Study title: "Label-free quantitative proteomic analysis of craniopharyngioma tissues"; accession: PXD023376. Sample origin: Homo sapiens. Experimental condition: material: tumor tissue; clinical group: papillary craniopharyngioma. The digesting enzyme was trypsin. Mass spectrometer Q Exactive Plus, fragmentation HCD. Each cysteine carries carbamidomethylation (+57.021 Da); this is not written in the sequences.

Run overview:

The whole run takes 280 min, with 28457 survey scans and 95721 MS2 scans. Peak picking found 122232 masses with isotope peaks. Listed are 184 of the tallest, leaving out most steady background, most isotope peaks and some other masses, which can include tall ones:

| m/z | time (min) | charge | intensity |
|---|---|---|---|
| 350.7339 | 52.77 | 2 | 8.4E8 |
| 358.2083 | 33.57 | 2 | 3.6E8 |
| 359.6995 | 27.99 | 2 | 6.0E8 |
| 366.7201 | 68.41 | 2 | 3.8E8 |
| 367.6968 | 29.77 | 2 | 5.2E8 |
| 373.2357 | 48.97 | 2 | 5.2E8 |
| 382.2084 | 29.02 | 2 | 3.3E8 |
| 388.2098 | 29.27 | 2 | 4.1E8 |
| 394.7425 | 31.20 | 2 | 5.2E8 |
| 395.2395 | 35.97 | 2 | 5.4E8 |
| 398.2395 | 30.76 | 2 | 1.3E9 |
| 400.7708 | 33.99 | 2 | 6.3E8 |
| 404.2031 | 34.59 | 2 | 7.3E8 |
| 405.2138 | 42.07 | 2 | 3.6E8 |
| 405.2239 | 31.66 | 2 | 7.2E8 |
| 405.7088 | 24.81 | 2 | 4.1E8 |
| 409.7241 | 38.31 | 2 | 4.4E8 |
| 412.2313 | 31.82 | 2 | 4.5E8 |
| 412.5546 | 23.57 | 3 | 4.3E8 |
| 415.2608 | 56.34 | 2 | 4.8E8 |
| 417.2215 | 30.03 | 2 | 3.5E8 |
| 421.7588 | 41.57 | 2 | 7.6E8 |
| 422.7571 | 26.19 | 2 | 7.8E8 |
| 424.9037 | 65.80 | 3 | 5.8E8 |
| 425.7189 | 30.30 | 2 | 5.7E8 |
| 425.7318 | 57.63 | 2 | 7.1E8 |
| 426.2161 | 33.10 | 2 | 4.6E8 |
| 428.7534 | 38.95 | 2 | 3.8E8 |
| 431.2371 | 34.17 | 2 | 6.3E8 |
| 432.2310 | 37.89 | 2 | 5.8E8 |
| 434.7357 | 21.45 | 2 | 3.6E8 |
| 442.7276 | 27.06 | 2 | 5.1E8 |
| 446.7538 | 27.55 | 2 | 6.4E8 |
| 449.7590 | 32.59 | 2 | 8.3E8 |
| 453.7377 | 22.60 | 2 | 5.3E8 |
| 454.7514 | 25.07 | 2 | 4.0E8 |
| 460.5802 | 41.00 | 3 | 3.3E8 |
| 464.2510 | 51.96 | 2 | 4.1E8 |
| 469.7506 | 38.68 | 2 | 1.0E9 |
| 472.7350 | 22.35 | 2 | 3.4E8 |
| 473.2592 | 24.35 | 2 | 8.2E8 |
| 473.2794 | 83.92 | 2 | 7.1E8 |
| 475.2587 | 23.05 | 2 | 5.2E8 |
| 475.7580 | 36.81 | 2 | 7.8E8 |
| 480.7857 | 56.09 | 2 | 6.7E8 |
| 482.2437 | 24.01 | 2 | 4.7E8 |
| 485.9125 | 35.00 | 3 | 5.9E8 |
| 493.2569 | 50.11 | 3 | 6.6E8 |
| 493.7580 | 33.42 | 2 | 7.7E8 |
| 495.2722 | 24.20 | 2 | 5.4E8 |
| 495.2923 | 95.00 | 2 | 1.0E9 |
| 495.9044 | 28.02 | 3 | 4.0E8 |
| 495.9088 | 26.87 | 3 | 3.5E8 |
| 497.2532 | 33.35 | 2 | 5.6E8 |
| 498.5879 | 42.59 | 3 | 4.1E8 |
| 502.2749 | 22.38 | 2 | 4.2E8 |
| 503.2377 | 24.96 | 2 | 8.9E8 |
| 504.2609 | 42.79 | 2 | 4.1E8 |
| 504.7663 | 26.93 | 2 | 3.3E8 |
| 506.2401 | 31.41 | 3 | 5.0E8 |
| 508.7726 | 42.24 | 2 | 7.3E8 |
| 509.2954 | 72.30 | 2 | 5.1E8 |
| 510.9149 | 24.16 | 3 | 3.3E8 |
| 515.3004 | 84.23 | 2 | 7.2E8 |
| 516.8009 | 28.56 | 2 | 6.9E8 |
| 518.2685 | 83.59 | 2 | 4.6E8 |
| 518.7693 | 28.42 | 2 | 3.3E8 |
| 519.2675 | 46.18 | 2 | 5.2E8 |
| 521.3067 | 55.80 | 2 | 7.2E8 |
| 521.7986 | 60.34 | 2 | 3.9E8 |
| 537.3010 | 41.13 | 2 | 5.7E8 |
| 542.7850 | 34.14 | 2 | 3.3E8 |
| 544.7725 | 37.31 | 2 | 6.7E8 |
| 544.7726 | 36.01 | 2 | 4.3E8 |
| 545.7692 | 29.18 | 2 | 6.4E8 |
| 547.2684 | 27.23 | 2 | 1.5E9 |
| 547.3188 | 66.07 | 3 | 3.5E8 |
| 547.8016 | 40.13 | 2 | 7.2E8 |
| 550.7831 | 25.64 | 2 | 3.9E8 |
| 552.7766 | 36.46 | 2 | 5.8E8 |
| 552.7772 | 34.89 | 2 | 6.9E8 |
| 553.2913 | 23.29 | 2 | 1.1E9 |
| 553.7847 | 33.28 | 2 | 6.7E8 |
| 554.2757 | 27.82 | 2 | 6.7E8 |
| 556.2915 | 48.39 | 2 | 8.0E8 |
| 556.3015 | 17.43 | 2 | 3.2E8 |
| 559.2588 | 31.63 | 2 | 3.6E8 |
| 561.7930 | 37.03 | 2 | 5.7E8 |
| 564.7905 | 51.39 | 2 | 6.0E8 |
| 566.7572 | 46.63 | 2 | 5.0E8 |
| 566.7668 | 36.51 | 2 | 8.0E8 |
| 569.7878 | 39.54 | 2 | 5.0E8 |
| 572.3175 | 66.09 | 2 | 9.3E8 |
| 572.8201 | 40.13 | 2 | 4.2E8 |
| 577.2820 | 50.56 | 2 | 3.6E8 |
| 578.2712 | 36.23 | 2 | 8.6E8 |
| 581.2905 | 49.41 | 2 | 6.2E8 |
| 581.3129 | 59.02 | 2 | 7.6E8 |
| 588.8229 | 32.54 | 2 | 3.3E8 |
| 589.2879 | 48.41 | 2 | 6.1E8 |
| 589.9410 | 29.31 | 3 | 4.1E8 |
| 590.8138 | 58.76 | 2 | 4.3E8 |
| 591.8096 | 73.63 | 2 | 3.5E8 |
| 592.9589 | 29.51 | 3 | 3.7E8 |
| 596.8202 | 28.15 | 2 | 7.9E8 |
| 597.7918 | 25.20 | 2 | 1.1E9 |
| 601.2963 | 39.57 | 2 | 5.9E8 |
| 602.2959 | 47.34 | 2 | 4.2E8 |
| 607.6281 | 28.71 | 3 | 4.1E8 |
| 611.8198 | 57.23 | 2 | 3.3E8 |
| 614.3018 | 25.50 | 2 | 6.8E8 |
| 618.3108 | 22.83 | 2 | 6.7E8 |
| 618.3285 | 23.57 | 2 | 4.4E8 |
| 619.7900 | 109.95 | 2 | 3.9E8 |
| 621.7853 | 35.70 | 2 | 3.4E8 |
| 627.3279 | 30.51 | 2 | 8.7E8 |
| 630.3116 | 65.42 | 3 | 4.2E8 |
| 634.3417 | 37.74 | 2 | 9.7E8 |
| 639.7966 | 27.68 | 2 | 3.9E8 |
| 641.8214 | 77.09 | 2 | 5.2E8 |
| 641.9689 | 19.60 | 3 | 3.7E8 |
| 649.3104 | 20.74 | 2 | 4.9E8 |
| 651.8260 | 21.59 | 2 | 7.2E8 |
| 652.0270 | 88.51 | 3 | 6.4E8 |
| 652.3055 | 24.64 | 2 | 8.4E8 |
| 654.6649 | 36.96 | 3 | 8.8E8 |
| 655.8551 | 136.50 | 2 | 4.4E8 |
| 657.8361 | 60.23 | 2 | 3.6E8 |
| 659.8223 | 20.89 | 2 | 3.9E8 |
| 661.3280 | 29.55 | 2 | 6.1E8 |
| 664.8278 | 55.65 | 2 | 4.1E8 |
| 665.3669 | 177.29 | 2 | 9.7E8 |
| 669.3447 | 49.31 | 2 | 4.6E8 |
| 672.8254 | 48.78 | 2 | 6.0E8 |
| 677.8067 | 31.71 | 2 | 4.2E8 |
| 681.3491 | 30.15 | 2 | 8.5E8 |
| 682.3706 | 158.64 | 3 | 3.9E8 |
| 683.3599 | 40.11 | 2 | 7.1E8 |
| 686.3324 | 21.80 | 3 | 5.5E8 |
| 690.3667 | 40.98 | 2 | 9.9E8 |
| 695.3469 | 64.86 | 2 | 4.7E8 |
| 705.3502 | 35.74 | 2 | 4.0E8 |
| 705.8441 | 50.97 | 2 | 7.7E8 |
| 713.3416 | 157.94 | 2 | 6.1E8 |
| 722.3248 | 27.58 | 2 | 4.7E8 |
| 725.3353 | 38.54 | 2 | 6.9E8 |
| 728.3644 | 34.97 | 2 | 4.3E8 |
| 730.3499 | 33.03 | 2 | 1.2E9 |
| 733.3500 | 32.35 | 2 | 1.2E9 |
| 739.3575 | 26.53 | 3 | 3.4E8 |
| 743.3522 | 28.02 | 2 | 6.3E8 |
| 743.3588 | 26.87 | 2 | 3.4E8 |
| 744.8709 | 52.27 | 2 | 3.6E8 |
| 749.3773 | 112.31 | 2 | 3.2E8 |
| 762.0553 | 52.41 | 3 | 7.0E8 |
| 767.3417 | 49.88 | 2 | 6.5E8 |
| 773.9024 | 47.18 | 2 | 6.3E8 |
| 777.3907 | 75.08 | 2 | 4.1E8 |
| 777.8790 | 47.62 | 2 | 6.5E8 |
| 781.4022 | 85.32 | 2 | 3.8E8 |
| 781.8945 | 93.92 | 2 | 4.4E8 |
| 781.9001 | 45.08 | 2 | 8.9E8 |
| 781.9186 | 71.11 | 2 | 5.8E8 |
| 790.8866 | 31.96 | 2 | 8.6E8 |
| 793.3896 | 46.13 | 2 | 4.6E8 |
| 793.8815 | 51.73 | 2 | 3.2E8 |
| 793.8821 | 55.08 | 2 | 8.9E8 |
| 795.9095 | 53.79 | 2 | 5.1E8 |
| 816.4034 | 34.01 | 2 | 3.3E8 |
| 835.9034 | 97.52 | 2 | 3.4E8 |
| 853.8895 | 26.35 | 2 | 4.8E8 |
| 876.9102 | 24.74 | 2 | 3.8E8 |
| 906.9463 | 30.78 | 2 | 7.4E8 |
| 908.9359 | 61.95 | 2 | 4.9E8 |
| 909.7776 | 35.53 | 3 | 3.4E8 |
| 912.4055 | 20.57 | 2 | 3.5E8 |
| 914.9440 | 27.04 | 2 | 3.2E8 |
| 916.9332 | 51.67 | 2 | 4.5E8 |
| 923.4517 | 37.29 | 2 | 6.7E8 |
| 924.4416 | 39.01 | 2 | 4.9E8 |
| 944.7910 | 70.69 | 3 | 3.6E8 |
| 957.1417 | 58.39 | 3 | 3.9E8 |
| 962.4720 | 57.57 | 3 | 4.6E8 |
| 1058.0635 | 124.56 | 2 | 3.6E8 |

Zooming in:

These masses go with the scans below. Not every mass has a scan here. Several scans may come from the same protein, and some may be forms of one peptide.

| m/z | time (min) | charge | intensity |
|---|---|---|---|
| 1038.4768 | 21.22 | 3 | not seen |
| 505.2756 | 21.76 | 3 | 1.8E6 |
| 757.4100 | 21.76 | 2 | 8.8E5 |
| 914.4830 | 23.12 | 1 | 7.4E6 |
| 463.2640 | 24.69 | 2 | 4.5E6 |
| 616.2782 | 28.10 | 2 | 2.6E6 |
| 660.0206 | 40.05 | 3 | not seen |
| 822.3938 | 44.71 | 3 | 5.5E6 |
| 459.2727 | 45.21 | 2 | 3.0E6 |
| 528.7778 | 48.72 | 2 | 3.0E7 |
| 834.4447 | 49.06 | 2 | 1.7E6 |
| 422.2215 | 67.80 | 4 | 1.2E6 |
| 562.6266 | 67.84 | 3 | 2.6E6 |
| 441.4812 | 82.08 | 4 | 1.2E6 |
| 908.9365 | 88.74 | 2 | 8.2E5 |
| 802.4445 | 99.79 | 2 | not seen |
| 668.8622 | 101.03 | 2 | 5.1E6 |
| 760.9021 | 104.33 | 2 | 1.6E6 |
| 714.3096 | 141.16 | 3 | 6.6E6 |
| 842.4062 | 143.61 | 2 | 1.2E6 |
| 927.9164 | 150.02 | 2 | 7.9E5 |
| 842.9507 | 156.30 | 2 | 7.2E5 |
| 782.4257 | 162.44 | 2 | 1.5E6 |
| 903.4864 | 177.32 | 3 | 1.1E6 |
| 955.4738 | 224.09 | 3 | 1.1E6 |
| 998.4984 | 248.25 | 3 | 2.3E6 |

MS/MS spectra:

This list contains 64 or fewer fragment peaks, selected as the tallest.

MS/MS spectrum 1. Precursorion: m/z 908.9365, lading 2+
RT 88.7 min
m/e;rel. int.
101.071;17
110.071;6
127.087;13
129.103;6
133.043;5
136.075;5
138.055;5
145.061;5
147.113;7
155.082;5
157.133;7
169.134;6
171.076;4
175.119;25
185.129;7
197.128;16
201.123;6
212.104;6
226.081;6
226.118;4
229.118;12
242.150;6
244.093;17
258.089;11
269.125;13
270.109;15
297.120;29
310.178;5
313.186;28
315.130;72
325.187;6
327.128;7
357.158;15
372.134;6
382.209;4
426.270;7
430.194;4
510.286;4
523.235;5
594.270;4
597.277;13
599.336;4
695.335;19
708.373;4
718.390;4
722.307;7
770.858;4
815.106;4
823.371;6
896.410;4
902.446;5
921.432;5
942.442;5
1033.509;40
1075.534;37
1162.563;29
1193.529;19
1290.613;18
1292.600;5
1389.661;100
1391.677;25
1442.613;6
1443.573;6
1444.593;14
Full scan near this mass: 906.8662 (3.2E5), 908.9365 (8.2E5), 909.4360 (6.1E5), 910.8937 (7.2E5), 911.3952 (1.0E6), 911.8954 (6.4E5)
Top hit: ENALPVCPITQATSCR - 0.99
From: Isoform 3 of Dystonin (DST, Q03001-3)
Ions assigned:
175.119 → y(1)
523.235 → y(4)
594.270 → y(5)
823.371 → y(7)
1033.509 → y(9)
1193.529 → y(10)
597.277 → y(10)^2+
1292.600 → y(11)
1389.661 → y(12)
695.335 → y(12)^2+
244.093 → b(2)
315.130 → b(3)
226.081 → b(2)-H2O
297.120 → b(3)-H2O
157.133 → int AL-CO
169.134 → int PV-CO
185.129 → int AL
197.128 → int PV
258.089 → int CP
357.158 → int PVC
101.071 → imm. Q
133.043 → imm. C(cam)

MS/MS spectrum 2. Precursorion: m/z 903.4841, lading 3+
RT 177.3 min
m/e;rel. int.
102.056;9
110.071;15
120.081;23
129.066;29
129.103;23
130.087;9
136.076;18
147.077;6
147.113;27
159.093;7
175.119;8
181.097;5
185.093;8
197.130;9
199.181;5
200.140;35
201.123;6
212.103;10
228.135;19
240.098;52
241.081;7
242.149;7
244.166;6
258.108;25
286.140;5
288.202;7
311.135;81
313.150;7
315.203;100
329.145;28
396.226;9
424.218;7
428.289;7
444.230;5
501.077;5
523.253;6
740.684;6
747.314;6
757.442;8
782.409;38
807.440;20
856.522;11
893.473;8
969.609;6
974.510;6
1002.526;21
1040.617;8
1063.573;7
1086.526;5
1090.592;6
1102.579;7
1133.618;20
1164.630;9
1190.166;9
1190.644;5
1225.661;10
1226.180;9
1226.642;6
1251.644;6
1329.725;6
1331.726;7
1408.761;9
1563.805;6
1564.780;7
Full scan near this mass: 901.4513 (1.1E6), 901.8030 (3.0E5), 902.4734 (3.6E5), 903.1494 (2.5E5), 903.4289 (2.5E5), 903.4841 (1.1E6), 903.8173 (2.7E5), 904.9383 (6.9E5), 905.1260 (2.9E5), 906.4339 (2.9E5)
Top hit: EQALSTLQLEHTSTQALVSELLPAK via the M+1 peak - 0.50; alternatively EQALSTLQLEHTSTQ[+0.9840]ALVSELLPAK - 0.20; alternatively EQALSTLQ[+0.9840]LEHTSTQALVSELLPAK - 0.15
From: Nuclear mitotic apparatus protein 1 (NUMA1, Q14980)
Ions assigned for the leading candidate:
147.113 → y(1)
315.203 → y(3)
428.289 → y(4)
757.442 → y(7)
856.522 → y(8)
969.609 → y(9)
1040.617 → y(10)
1133.618 → y(21)^2+
1190.166 → y(22)^2+
1225.661 → y(23)^2+
258.108 → b(2)
329.145 → b(3)
129.103 → y(1)-H2O
130.087 → y(1)-NH3
200.140 → y(2)-H2O
201.123 → y(2)-NH3
974.510 → y(18)-NH3^2+
240.098 → b(2)-H2O
241.081 → b(2)-NH3
311.135 → b(3)-H2O
424.218 → b(4)-H2O
102.056 → a(1)
242.149 → int LQ
110.071 → imm. H

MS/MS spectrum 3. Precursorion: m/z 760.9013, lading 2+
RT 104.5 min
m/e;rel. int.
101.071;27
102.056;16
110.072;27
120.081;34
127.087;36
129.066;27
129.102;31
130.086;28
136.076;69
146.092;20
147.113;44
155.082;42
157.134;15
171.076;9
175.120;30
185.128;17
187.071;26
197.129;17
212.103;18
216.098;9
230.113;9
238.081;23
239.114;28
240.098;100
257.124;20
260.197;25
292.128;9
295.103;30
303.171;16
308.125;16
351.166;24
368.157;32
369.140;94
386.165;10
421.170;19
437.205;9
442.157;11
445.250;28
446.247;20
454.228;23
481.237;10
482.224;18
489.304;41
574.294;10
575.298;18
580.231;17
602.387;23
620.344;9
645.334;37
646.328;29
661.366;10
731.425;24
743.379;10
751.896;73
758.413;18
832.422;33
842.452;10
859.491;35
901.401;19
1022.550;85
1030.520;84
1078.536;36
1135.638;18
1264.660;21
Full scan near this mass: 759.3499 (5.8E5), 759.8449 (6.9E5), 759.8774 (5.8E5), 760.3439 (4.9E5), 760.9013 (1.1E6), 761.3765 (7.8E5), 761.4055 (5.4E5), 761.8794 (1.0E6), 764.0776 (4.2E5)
Top hit: QQEIYQELTQLK - 0.99
From: CD209 antigen (CD209, Q9NNX6)
Ions assigned:
147.113 → y(1)
260.197 → y(2)
489.304 → y(4)
602.387 → y(5)
731.425 → y(6)
859.491 → y(7)
1022.550 → y(8)
1135.638 → y(9)
1264.660 → y(10)
257.124 → b(2)
386.165 → b(3)
129.102 → y(1)-H2O
130.086 → y(1)-NH3
842.452 → y(7)-NH3
239.114 → b(2)-H2O
240.098 → b(2)-NH3
368.157 → b(3)-H2O
369.140 → b(3)-NH3
481.237 → b(4)-H2O
482.224 → b(4)-NH3
901.401 → b(7)-H2O
101.071 → a(1)
751.896 → prec-H2O^2+
212.103 → int TQ-H2O
230.113 → int TQ
292.128 → int YQ
421.170 → int YQE
102.056 → imm. E
136.076 → imm. Y

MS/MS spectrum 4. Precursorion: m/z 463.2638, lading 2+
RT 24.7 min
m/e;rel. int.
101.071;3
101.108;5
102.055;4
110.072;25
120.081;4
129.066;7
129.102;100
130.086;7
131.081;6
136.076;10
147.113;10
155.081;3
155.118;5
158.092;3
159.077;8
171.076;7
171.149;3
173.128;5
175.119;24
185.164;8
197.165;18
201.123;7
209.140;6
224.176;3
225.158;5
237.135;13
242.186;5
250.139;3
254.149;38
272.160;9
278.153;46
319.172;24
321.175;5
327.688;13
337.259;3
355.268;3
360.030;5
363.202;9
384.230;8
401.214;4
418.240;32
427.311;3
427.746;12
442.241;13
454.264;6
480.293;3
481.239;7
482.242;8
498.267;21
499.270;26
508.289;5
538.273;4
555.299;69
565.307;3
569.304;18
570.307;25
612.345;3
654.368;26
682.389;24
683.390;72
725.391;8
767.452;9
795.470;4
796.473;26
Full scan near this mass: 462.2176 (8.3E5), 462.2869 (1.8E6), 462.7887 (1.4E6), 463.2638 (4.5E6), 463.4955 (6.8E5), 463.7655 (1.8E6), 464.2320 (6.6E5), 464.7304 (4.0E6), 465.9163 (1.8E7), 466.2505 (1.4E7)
Top hit: ASLVHVGSR - 0.90; alternatively GTLRPPER - 0.05
Ions assigned for the leading candidate:
175.119 → y(1)
319.172 → y(3)
418.240 → y(4)
555.299 → y(5)
278.153 → y(5)^2+
654.368 → y(6)
327.688 → y(6)^2+
767.452 → y(7)
384.230 → y(7)^2+
427.746 → y(8)^2+
159.077 → b(2)
272.160 → b(3)
508.289 → b(5)
158.092 → y(1)-NH3
401.214 → y(4)-NH3
538.273 → y(5)-NH3
254.149 → b(3)-H2O
131.081 → a(2)
480.293 → a(5)
173.128 → int SL-CO
201.123 → int SL
209.140 → int VH-CO
237.135 → int VH
110.072 → imm. H

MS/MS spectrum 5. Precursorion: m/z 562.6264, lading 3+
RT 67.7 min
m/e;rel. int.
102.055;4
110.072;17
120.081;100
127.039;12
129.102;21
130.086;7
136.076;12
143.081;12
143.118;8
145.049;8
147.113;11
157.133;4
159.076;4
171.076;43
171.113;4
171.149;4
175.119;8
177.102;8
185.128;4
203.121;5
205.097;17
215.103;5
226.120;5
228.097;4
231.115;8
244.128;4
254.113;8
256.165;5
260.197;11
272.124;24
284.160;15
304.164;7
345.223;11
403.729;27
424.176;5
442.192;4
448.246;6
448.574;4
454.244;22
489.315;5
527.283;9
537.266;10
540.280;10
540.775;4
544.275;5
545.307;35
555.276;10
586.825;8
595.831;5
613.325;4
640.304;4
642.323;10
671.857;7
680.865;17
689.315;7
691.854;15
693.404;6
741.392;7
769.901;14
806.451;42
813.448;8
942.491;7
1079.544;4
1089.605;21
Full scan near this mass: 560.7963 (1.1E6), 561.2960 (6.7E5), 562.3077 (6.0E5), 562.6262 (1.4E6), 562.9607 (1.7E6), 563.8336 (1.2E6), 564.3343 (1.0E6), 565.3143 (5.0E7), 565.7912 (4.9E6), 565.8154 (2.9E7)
Top hit: FGVVGFHESLSHELK - 0.99
From: Retinol dehydrogenase 10 (RDH10, Q8IZV5)
Ions assigned:
147.113 → y(1)
260.197 → y(2)
613.325 → y(5)
813.448 → y(7)
942.491 → y(8)
1079.544 → y(9)
540.280 → y(9)^2+
642.323 → y(11)^2+
691.854 → y(12)^2+
741.392 → y(13)^2+
769.901 → y(14)^2+
205.097 → b(2)
304.164 → b(3)
537.266 → b(10)^2+
129.102 → y(1)-H2O
130.086 → y(1)-NH3
640.304 → b(12)-H2O^2+
177.102 → a(2)
256.165 → int GVV
102.055 → imm. E
110.072 → imm. H
120.081 → imm. F

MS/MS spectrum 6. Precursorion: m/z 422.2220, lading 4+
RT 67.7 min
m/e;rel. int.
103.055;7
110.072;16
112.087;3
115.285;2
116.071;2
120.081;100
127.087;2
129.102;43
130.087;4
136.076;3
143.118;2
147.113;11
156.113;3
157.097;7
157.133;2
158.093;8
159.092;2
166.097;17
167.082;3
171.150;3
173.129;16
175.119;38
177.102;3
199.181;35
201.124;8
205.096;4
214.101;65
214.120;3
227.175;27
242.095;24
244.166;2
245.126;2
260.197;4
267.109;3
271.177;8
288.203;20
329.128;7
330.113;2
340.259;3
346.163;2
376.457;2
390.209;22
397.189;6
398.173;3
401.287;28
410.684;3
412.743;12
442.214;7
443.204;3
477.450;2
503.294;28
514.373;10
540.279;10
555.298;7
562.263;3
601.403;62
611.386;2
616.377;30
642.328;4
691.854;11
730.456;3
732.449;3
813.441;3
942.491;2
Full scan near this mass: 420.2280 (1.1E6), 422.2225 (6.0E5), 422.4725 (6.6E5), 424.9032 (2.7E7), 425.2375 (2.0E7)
Same neutral mass as scan 5, in a different charge state and at about the same time. Shared peaks include scan 5's b(2), y(1), y(2), y(7), y(8), y(9)^2+, y(11)^2+ and y(12)^2+.
Top hit: FGVVGFHESLSHELK - 0.99
From: Retinol dehydrogenase 10 (RDH10, Q8IZV5)
Ions assigned:
147.113 → y(1)
260.197 → y(2)
813.441 → y(7)
942.491 → y(8)
540.279 → y(9)^2+
642.328 → y(11)^2+
691.854 → y(12)^2+
205.096 → b(2)
129.102 → y(1)-H2O
130.087 → y(1)-NH3
177.102 → a(2)
110.072 → imm. H
120.081 → imm. F

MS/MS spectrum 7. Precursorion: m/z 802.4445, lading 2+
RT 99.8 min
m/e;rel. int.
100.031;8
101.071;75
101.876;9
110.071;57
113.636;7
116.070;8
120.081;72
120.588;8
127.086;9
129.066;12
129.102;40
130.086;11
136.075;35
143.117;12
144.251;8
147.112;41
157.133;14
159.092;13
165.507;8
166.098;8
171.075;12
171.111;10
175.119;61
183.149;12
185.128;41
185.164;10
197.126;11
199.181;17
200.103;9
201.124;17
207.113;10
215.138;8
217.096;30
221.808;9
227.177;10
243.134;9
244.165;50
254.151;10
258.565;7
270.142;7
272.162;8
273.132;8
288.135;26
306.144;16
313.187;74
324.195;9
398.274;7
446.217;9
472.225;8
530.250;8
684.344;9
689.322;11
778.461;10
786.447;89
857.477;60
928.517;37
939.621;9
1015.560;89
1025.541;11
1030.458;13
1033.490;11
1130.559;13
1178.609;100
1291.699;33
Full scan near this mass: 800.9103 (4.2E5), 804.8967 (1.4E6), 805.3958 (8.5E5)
Top hit: LAQLYSAAPSNSLIR - 0.99
From: Transient receptor potential cation channel subfamily M member 4 (TRPM4, Q8TD43)
Ions assigned:
175.119 → y(1)
786.447 → y(7)
857.477 → y(8)
928.517 → y(9)
1015.560 → y(10)
1178.609 → y(11)
1291.699 → y(12)
185.128 → b(2)
313.187 → b(3)
157.133 → a(2)
199.181 → int LI-CO
200.103 → int AQ
201.124 → int SL
227.177 → int LI
101.071 → imm. Q
136.075 → imm. Y

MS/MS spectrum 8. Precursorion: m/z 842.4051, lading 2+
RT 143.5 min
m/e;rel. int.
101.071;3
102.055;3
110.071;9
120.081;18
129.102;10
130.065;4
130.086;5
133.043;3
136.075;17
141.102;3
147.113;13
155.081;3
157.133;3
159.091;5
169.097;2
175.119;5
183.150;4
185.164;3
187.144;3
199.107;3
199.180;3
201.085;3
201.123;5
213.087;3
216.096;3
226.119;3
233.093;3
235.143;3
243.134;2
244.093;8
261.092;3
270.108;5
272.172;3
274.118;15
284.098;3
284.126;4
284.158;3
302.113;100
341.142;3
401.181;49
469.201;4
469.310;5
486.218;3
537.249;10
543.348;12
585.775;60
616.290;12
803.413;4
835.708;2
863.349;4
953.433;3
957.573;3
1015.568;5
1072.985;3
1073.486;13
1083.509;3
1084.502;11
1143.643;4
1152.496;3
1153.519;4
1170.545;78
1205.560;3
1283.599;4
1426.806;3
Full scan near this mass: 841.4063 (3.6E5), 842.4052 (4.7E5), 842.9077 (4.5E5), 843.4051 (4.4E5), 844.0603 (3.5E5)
Top hit: DWVIPPISCPENEK - 0.99
From: Cadherin-1 (CDH1, P12830)
Ions assigned:
147.113 → y(1)
616.290 → y(5)
863.349 → y(7)
1073.486 → y(9)
537.249 → y(9)^2+
1170.545 → y(10)
585.775 → y(10)^2+
302.113 → b(2)
401.181 → b(3)
129.102 → y(1)-H2O
130.086 → y(1)-NH3
1153.519 → y(10)-NH3
274.118 → a(2)
201.123 → int IS
216.096 → int EN-CO
244.093 → int EN
102.055 → imm. E
133.043 → imm. C(cam)
159.091 → imm. W
Probably mixed in: APGDQAWTQALPSVIK [z=2] - b(2) 169.097, b(3) 226.119, b(4) 341.142, b(5) 469.201, y(5) 543.348

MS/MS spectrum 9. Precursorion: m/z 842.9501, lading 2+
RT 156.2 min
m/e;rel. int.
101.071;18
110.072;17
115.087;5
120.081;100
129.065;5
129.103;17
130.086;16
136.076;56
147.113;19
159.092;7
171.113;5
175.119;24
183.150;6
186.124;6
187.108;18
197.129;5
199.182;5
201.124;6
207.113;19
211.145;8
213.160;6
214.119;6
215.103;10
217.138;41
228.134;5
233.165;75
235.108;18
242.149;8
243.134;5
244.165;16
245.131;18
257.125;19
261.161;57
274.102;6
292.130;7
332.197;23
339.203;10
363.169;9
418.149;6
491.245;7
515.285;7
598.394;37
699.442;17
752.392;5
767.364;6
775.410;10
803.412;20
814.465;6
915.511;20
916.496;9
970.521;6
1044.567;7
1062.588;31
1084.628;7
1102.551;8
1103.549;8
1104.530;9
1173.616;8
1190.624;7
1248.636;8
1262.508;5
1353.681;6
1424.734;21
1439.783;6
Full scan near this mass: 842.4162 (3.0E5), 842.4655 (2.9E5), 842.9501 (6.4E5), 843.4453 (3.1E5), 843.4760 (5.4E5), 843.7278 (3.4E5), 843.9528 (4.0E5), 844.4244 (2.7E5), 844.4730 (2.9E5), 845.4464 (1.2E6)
Top hit: FIAYQFTDTPLQIK - 0.99
From: Transcription elongation factor SPT5 (SUPT5H, O00267)
Ions assigned:
147.113 → y(1)
598.394 → y(5)
699.442 → y(6)
814.465 → y(7)
915.511 → y(8)
1062.588 → y(9)
1190.624 → y(10)
1353.681 → y(11)
1424.734 → y(12)
261.161 → b(2)
332.197 → b(3)
129.103 → y(1)-H2O
130.086 → y(1)-NH3
1044.567 → y(9)-H2O
1173.616 → y(10)-NH3
233.165 → a(2)
183.150 → int PL-CO
207.113 → int AY-CO
211.145 → int PL
235.108 → int AY
242.149 → int LQ
292.130 → int YQ
339.203 → int PLQ
363.169 → int AYQ
101.071 → imm. Q
120.081 → imm. F
136.076 → imm. Y

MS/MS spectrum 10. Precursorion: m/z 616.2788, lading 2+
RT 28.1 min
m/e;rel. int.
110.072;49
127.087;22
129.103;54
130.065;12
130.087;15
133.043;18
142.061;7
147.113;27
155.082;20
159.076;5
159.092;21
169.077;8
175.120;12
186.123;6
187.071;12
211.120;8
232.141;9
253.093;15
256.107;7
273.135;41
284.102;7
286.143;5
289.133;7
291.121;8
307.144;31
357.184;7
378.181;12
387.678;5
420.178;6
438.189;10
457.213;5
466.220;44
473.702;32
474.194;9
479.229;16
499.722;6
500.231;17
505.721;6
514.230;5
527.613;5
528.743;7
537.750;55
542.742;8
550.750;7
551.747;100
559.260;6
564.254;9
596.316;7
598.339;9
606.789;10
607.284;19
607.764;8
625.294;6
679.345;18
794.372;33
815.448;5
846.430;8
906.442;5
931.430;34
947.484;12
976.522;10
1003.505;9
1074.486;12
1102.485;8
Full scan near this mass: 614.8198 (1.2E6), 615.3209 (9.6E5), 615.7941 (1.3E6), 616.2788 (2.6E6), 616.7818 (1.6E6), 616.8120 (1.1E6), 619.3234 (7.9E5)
Top hit: NWHDSITACK - 0.99
From: CD209 antigen (CD209, Q9NNX6)
Ions assigned:
147.113 → y(1)
307.144 → y(2)
378.181 → y(3)
479.229 → y(4)
679.345 → y(6)
794.372 → y(7)
931.430 → y(8)
466.220 → y(8)^2+
559.260 → y(9)^2+
438.189 → b(3)
129.103 → y(1)-H2O
130.087 → y(1)-NH3
289.133 → y(2)-H2O
457.213 → y(8)-H2O^2+
550.750 → y(9)-NH3^2+
284.102 → b(2)-NH3
420.178 → b(3)-H2O
273.135 → a(2)
607.764 → prec-NH3^2+
253.093 → int HD
110.072 → imm. H
133.043 → imm. C(cam)
159.092 → imm. W

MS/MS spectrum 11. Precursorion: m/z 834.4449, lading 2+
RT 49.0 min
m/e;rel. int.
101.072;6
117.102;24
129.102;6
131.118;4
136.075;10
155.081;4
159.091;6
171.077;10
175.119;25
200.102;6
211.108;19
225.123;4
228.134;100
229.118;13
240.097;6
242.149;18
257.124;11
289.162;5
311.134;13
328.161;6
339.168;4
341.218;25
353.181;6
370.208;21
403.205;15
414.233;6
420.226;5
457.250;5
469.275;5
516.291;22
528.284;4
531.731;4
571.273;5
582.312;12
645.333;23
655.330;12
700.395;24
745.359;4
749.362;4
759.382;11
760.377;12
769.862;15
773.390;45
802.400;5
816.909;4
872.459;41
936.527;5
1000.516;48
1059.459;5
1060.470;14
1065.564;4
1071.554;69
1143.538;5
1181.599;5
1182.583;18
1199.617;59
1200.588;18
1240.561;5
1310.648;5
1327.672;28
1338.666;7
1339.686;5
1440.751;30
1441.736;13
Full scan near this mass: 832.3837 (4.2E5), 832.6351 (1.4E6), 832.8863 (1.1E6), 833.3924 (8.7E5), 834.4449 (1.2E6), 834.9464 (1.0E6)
Top hit: VQLQQAQVQELNNR - 0.99
From: Isoform 3 of Dystonin (DST, Q03001-3)
Ions assigned:
175.119 → y(1)
289.162 → y(2)
403.205 → y(3)
516.291 → y(4)
645.333 → y(5)
773.390 → y(6)
872.459 → y(7)
1000.516 → y(8)
1071.554 → y(9)
1199.617 → y(10)
1327.672 → y(11)
1440.751 → y(12)
228.134 → b(2)
341.218 → b(3)
469.275 → b(4)
1181.599 → y(10)-H2O
1182.583 → y(10)-NH3
1310.648 → y(11)-NH3
655.330 → y(11)-H2O^2+
211.108 → b(2)-NH3
200.102 → int QA
242.149 → int QL
257.124 → int QQ
328.161 → int QQA
370.208 → int QLQ
101.072 → imm. Q

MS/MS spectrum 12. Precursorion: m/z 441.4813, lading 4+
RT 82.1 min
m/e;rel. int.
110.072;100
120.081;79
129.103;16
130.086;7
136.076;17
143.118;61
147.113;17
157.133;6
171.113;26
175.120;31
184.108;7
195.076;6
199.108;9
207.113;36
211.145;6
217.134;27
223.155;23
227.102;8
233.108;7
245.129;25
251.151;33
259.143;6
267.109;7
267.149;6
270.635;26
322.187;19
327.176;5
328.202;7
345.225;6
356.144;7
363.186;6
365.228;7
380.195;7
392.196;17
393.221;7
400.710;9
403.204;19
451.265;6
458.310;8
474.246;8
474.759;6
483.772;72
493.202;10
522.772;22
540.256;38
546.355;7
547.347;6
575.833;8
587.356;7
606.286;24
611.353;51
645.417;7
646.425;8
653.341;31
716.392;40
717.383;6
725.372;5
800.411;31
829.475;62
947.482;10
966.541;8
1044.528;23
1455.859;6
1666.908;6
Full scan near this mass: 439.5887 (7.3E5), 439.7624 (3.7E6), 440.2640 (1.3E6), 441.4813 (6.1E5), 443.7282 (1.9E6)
Top hit: LPEEHIPFFLHNNR - 0.99
From: EGF domain-specific O-linked N-acetylglucosamine transferase (EOGT, Q5NDL2)
Ions assigned:
175.120 → y(1)
403.204 → y(3)
540.256 → y(4)
270.635 → y(4)^2+
653.341 → y(5)
327.176 → y(5)^2+
800.411 → y(6)
400.710 → y(6)^2+
947.482 → y(7)
474.246 → y(7)^2+
1044.528 → y(8)
522.772 → y(8)^2+
211.145 → b(2)
606.286 → b(5)
392.196 → y(6)-NH3^2+
356.144 → int PEE
380.195 → int EHI
493.202 → int PEEH
110.072 → imm. H
120.081 → imm. F

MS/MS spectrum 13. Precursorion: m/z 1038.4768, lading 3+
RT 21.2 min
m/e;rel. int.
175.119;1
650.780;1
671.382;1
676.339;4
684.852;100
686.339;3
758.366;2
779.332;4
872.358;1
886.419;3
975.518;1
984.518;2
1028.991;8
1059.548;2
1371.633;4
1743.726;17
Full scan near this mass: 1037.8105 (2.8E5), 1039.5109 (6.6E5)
Top hit: unassigned

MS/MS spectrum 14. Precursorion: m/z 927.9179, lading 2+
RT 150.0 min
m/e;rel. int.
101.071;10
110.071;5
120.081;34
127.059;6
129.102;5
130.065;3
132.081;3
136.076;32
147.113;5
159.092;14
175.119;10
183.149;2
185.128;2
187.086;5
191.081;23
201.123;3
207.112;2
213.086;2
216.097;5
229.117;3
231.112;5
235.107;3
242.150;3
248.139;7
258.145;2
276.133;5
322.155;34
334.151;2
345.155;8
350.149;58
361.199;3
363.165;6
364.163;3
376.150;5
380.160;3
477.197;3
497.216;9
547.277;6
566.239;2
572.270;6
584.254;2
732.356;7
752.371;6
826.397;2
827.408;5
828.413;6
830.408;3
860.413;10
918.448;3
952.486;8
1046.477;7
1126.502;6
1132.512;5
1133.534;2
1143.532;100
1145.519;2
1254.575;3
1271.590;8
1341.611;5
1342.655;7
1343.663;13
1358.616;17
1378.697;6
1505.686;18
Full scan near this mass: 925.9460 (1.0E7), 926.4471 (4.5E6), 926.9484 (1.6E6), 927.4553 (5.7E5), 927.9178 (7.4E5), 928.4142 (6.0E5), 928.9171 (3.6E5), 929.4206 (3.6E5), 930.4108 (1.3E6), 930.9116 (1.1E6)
Top hit: YWFSQPGEQGQWWR - 0.99
From: Lipase maturation factor 2 (LMF2, Q9BU23)
Ions assigned:
175.119 → y(1)
361.199 → y(2)
547.277 → y(3)
732.356 → y(5)
860.413 → y(6)
1046.477 → y(8)
1143.532 → y(9)
572.270 → y(9)^2+
1271.590 → y(10)
1358.616 → y(11)
1505.686 → y(12)
350.149 → b(2)
497.216 → b(3)
584.254 → b(4)
1126.502 → y(9)-NH3
1254.575 → y(10)-NH3
566.239 → b(4)-H2O
322.155 → a(2)
207.112 → int FS-CO
216.097 → int SQ
235.107 → int FS
345.155 → int FSQ-H2O
363.165 → int FSQ
101.071 → imm. Q
120.081 → imm. F
136.076 → imm. Y
159.092 → imm. W

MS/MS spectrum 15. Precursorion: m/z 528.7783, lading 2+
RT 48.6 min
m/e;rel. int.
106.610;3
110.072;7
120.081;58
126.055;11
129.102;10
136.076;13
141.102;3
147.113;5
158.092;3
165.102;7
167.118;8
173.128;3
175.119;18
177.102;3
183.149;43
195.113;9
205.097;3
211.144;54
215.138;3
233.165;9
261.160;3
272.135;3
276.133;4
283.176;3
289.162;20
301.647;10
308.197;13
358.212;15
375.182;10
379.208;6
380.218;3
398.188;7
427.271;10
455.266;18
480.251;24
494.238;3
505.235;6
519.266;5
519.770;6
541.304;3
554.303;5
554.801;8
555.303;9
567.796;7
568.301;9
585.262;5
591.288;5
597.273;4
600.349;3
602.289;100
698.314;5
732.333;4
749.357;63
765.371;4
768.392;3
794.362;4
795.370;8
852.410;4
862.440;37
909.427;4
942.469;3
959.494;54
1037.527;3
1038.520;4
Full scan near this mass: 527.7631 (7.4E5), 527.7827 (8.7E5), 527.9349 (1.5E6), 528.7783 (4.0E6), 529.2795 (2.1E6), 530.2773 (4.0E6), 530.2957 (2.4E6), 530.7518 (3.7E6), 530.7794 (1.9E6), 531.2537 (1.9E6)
Top hit: PPLFPSENR - 0.99
From: Transmembrane emp24 domain-containing protein 7 (TMED7, Q9Y3B3) (or a close relative)
Ions assigned:
175.119 → y(1)
289.162 → y(2)
505.235 → y(4)
602.289 → y(5)
301.647 → y(5)^2+
749.357 → y(6)
375.182 → y(6)^2+
862.440 → y(7)
959.494 → y(8)
480.251 → y(8)^2+
195.113 → b(2)
308.197 → b(3)
455.266 → b(4)
768.392 → b(7)
158.092 → y(1)-NH3
272.135 → y(2)-NH3
585.262 → y(5)-NH3
732.333 → y(6)-NH3
942.469 → y(8)-NH3
177.102 → b(2)-H2O
167.118 → a(2)
427.271 → a(4)
519.770 → prec-H2O^2+
183.149 → int PL-CO
211.144 → int PL
233.165 → int LF-CO
261.160 → int LF
358.212 → int PLF
120.081 → imm. F

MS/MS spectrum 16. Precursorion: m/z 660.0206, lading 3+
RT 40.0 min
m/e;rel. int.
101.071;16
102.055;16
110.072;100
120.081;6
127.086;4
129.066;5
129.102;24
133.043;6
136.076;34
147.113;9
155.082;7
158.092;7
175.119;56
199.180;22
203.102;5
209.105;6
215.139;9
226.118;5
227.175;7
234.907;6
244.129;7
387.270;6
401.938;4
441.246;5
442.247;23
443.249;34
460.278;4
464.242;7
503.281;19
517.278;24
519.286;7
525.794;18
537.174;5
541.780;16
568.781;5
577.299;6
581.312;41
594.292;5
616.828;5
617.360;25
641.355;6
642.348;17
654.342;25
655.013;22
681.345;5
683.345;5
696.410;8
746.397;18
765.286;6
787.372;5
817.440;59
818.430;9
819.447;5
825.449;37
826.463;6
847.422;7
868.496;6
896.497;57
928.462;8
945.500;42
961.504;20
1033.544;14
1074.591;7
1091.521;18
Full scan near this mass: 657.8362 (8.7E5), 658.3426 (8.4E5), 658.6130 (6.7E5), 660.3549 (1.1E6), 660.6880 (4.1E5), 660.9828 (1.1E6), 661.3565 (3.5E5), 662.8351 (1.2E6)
Top hit: RLQQLGEAHQAETEVLR - 0.99
From: Nuclear mitotic apparatus protein 1 (NUMA1, Q14980)
Ions assigned:
175.119 → y(1)
387.270 → y(3)
617.360 → y(5)
746.397 → y(6)
817.440 → y(7)
945.500 → y(8)
541.780 → y(9)^2+
577.299 → y(10)^2+
696.410 → b(6)
825.449 → b(7)
896.497 → b(8)
1033.544 → b(9)
517.278 → b(9)^2+
581.312 → b(10)^2+
616.828 → b(11)^2+
681.345 → b(12)^2+
158.092 → y(1)-NH3
928.462 → y(8)-NH3
464.242 → y(8)-H2O^2+
568.781 → y(10)-NH3^2+
127.086 → b(2)-NH3^2+
868.496 → a(8)
654.342 → prec-NH3^3+
443.249 → int TEVL
101.071 → imm. Q
102.055 → imm. E
110.072 → imm. H

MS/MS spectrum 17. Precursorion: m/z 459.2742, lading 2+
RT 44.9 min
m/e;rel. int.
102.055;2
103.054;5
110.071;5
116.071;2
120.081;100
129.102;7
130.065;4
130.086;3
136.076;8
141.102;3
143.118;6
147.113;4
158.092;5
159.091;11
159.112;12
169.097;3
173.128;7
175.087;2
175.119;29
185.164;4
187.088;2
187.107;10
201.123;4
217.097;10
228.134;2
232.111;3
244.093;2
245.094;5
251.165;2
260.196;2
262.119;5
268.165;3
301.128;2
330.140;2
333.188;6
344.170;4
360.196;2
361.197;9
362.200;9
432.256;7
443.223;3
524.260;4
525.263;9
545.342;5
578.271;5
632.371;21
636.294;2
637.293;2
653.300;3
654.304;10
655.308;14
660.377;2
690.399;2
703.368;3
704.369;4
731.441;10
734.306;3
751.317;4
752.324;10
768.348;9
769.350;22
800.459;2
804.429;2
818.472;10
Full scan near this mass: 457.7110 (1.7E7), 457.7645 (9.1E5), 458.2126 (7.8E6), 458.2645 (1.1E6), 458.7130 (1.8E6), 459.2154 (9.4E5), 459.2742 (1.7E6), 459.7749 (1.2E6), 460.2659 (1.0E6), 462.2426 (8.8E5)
Top hit: VSVSIVGTR - 0.99
From: Polyunsaturated fatty acid lipoxygenase ALOX15B (ALOX15B, O15296)
Ions assigned:
175.119 → y(1)
333.188 → y(3)
432.256 → y(4)
545.342 → y(5)
632.371 → y(6)
731.441 → y(7)
818.472 → y(8)
187.107 → b(2)
158.092 → y(1)-NH3
800.459 → y(8)-H2O
169.097 → b(2)-H2O
268.165 → b(3)-H2O
159.112 → a(2)

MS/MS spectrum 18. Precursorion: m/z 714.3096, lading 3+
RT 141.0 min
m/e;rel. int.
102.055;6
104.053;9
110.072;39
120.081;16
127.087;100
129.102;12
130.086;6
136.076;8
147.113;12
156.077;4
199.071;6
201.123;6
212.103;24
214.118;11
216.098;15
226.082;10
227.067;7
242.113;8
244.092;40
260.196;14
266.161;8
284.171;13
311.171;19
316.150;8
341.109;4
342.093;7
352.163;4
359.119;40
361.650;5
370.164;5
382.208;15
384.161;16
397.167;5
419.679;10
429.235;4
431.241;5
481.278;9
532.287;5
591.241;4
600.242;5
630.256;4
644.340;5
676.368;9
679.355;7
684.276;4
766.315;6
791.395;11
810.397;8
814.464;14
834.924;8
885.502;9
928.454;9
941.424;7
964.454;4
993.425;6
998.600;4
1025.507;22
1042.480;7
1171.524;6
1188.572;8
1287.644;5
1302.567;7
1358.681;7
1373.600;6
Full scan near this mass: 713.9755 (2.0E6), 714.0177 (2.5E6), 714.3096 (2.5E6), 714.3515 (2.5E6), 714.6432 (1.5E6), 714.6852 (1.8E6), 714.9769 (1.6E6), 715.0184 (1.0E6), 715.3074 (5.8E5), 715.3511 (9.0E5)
Top hit: [+42.0106]-PSQM[+15.9949]EHAMETMMFTFHK - 0.90
From: Protein S100-A10 (S100A10, P60903)
Ions assigned:
147.113 → y(1)
284.171 → y(2)
431.241 → y(3)
532.287 → y(4)
679.355 → y(5)
810.397 → y(6)
1042.480 → y(8)
1171.524 → y(9)
1302.567 → y(10)
1373.600 → y(11)
129.102 → y(1)-H2O
130.086 → y(1)-NH3
266.161 → y(2)-H2O
102.055 → imm. E
104.053 → imm. M
110.072 → imm. H
120.081 → imm. F

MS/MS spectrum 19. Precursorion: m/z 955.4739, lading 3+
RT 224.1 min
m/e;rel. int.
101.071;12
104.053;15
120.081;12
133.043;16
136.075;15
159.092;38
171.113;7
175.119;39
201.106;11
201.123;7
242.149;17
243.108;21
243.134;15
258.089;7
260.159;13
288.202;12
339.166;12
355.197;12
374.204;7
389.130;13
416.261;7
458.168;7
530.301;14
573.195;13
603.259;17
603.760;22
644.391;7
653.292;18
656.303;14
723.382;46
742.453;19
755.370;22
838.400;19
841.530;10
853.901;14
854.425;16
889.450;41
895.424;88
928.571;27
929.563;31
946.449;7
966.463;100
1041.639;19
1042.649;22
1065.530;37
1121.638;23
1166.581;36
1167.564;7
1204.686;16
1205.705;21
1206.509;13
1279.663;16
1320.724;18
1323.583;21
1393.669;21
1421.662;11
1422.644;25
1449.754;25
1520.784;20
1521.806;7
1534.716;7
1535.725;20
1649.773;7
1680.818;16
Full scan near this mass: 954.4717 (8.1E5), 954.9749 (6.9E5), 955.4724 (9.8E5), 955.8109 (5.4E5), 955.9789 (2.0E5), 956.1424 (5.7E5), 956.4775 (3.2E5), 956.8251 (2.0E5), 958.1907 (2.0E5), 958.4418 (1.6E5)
Top hit: no peptide assigned

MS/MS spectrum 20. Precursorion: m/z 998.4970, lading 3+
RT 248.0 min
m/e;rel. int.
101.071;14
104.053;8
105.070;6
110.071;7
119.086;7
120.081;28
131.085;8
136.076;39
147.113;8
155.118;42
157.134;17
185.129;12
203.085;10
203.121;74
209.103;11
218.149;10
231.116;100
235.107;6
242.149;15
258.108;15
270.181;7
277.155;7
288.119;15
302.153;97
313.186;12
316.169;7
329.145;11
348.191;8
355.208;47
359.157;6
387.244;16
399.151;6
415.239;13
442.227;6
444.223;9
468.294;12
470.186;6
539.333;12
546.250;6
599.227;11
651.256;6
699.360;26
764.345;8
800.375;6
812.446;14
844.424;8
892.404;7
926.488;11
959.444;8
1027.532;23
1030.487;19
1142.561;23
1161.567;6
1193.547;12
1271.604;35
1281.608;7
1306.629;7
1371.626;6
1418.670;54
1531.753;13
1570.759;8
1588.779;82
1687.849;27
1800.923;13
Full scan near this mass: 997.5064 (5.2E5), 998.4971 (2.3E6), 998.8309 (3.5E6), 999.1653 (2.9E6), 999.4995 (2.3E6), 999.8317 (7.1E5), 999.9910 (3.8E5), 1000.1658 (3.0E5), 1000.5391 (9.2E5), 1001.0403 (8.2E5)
Top hit: VMALQEASEAYLVGLFEDTNLCAIHAK - 0.99
From: Histone H3.2 (H3C15, Q71DI3)
Ions assigned:
147.113 → y(1)
218.149 → y(2)
355.208 → y(3)
468.294 → y(4)
539.333 → y(5)
699.360 → y(6)
812.446 → y(7)
926.488 → y(8)
1027.532 → y(9)
1142.561 → y(10)
1271.604 → y(11)
1418.670 → y(12)
1531.753 → y(13)
1588.779 → y(14)
1687.849 → y(15)
844.424 → y(15)^2+
1800.923 → y(16)
1161.567 → y(21)^2+
231.116 → b(2)
302.153 → b(3)
415.239 → b(4)
959.444 → b(9)
1030.487 → b(10)
1193.547 → b(11)
1306.629 → b(12)
1570.759 → y(14)-H2O
1281.608 → y(23)-NH3^2+
203.121 → a(2)
387.244 → a(4)
157.134 → int AL-CO
185.129 → int AL
203.085 → int MA
209.103 → int HA
235.107 → int AY
242.149 → int LQ
258.108 → int QE
270.181 → int LVG
277.155 → int YL
288.119 → int EAS
313.186 → int ALQ
316.169 → int MAL
329.145 → int QEA
348.191 → int AYL
359.157 → int ASEA
442.227 → int ALQE
101.071 → imm. Q
104.053 → imm. M
110.071 → imm. H
120.081 → imm. F
136.076 → imm. Y

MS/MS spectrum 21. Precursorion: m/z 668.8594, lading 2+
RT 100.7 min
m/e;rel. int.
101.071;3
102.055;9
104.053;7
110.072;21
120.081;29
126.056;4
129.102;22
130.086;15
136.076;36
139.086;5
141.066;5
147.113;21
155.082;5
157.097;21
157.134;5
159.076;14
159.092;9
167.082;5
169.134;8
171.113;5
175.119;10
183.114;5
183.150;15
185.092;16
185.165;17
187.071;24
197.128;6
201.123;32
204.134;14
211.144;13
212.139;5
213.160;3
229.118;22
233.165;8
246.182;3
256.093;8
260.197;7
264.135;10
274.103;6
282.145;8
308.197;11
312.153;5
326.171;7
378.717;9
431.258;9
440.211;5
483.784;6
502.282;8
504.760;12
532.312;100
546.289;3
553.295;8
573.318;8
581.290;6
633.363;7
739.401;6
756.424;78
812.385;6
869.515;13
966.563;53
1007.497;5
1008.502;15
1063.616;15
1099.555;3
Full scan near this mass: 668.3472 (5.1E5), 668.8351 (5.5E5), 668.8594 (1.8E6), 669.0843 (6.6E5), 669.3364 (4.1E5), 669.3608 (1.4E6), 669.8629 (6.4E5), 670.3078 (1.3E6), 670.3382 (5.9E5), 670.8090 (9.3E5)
Top hit: GESPPLPLDNLGK - 0.99
From: Polyunsaturated fatty acid lipoxygenase ALOX15B (ALOX15B, O15296)
Ions assigned:
147.113 → y(1)
204.134 → y(2)
431.258 → y(4)
546.289 → y(5)
756.424 → y(7)
378.717 → y(7)^2+
869.515 → y(8)
966.563 → y(9)
483.784 → y(9)^2+
1063.616 → y(10)
532.312 → y(10)^2+
187.071 → b(2)
274.103 → b(3)
581.290 → b(6)
129.102 → y(1)-H2O
130.086 → y(1)-NH3
739.401 → y(7)-NH3
256.093 → b(3)-H2O
159.076 → a(2)
553.295 → a(6)
157.097 → int SP-CO
167.082 → int SP-H2O
171.113 → int LG
183.150 → int PL-CO
185.092 → int SP
201.123 → int LD-CO
211.144 → int PL
229.118 → int LD
264.135 → int SPP-H2O
282.145 → int SPP
308.197 → int PPL
326.171 → int PLD
440.211 → int PLDN
633.363 → int PPLPLD
102.055 → imm. E

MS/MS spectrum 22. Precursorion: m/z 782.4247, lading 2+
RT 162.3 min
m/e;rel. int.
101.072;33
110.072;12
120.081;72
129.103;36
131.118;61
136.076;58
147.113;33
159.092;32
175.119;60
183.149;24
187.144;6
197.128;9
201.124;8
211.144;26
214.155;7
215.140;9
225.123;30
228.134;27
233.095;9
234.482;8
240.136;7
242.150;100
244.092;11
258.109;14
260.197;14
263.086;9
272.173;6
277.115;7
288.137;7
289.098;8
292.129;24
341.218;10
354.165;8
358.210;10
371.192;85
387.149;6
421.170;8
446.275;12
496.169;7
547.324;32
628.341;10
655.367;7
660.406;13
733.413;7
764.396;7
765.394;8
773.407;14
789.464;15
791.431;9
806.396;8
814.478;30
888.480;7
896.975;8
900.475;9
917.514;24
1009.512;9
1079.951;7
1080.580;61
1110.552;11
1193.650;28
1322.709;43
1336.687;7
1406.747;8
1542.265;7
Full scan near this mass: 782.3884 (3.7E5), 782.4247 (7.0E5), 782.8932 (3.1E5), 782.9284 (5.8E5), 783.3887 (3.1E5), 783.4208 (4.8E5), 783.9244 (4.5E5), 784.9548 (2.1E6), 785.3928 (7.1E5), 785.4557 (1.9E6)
Top hit: LQEIYQELTWLK - 0.99
From: CD209 antigen (CD209, Q9NNX6)
Ions assigned:
147.113 → y(1)
260.197 → y(2)
446.275 → y(3)
547.324 → y(4)
660.406 → y(5)
917.514 → y(7)
1080.580 → y(8)
1193.650 → y(9)
1322.709 → y(10)
242.150 → b(2)
371.192 → b(3)
129.103 → y(1)-H2O
900.475 → y(7)-NH3
225.123 → b(2)-NH3
354.165 → b(3)-NH3
214.155 → a(2)
187.144 → int LT-CO
197.128 → int LT-H2O
215.140 → int LT
258.109 → int QE
292.129 → int YQ
421.170 → int YQE
101.072 → imm. Q
136.076 → imm. Y
159.092 → imm. W

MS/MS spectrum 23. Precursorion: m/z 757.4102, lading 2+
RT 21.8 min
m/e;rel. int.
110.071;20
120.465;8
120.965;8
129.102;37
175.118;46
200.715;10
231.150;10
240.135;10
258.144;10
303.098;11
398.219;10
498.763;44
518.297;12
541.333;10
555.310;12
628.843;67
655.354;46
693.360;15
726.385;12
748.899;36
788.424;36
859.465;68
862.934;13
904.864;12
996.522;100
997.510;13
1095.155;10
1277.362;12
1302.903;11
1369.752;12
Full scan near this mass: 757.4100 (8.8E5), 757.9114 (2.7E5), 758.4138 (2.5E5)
Top hit: KEFLHAQEEVKR - 0.99
From: 26S proteasome regulatory subunit 6B (PSMC4, P43686)
Ions assigned:
175.118 → y(1)
788.424 → y(6)
859.465 → y(7)
996.522 → y(8)
498.763 → y(8)^2+
555.310 → y(9)^2+
628.843 → y(10)^2+
693.360 → y(11)^2+
258.144 → b(2)
518.297 → b(4)
655.354 → b(5)
726.385 → b(6)
240.135 → b(2)-H2O
748.899 → prec-NH3^2+
398.219 → int FLH
110.071 → imm. H

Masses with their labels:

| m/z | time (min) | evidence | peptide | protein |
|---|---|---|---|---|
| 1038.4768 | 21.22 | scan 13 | unknown | - |
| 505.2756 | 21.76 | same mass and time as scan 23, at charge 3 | KEFLHAQEEVKR | PSMC4 |
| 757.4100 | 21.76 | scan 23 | KEFLHAQEEVKR | PSMC4 |
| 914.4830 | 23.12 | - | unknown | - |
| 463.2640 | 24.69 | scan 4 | ASLVHVGSR | - |
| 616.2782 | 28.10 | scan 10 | NWHDSITACK | CD209 |
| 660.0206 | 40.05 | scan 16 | RLQQLGEAHQAETEVLR | NUMA1 |
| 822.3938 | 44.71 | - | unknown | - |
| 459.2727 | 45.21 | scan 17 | VSVSIVGTR | ALOX15B |
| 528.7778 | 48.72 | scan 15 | PPLFPSENR | TMED7 (or a close relative) |
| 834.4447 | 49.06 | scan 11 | VQLQQAQVQELNNR | DST |
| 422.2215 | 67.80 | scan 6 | FGVVGFHESLSHELK | RDH10 |
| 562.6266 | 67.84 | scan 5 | FGVVGFHESLSHELK | RDH10 |
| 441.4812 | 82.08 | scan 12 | LPEEHIPFFLHNNR | EOGT |
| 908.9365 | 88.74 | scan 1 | ENALPVCPITQATSCR | DST |
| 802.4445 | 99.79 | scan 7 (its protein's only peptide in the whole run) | LAQLYSAAPSNSLIR | TRPM4 (rests on one peptide) |
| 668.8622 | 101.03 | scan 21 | GESPPLPLDNLGK | ALOX15B |
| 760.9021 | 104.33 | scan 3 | QQEIYQELTQLK | CD209 |
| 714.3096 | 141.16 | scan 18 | [+42.0106]-PSQM[+15.9949]EHAMETMMFTFHK | S100A10 |
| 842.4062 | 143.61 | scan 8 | DWVIPPISCPENEK | CDH1 |
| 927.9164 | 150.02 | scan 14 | YWFSQPGEQGQWWR | LMF2 |
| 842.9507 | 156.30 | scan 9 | FIAYQFTDTPLQIK | SUPT5H |
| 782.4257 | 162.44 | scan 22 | LQEIYQELTWLK | CD209 |
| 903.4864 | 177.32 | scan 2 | EQALSTLQLEHTSTQALVSELLPAK via the M+1 peak (modification uncertain) | NUMA1 |
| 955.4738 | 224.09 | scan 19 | unknown | - |
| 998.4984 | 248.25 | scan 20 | VMALQEASEAYLVGLFEDTNLCAIHAK | H3C15 |

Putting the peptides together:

- Scans 1 and 11: 2 peptides of Isoform 3 of Dystonin (DST, Q03001-3). These scans cover residues 1332-1347 and 1702-1715 of its 2649 residues.
- Scans 2 and 16: 2 peptides of Nuclear mitotic apparatus protein 1 (NUMA1, Q14980). These scans cover residues 770-786 and 1340-1364 of its 2115 residues.
- Scans 3, 10 and 22: 3 peptides of CD209 antigen (CD209, Q9NNX6). These scans cover residues 143-154, 235-246 and 276-285 of its 404 residues.
- Scans 17 and 21: 2 peptides of Polyunsaturated fatty acid lipoxygenase ALOX15B (ALOX15B, O15296). These scans cover residues 22-43 of its 676 residues.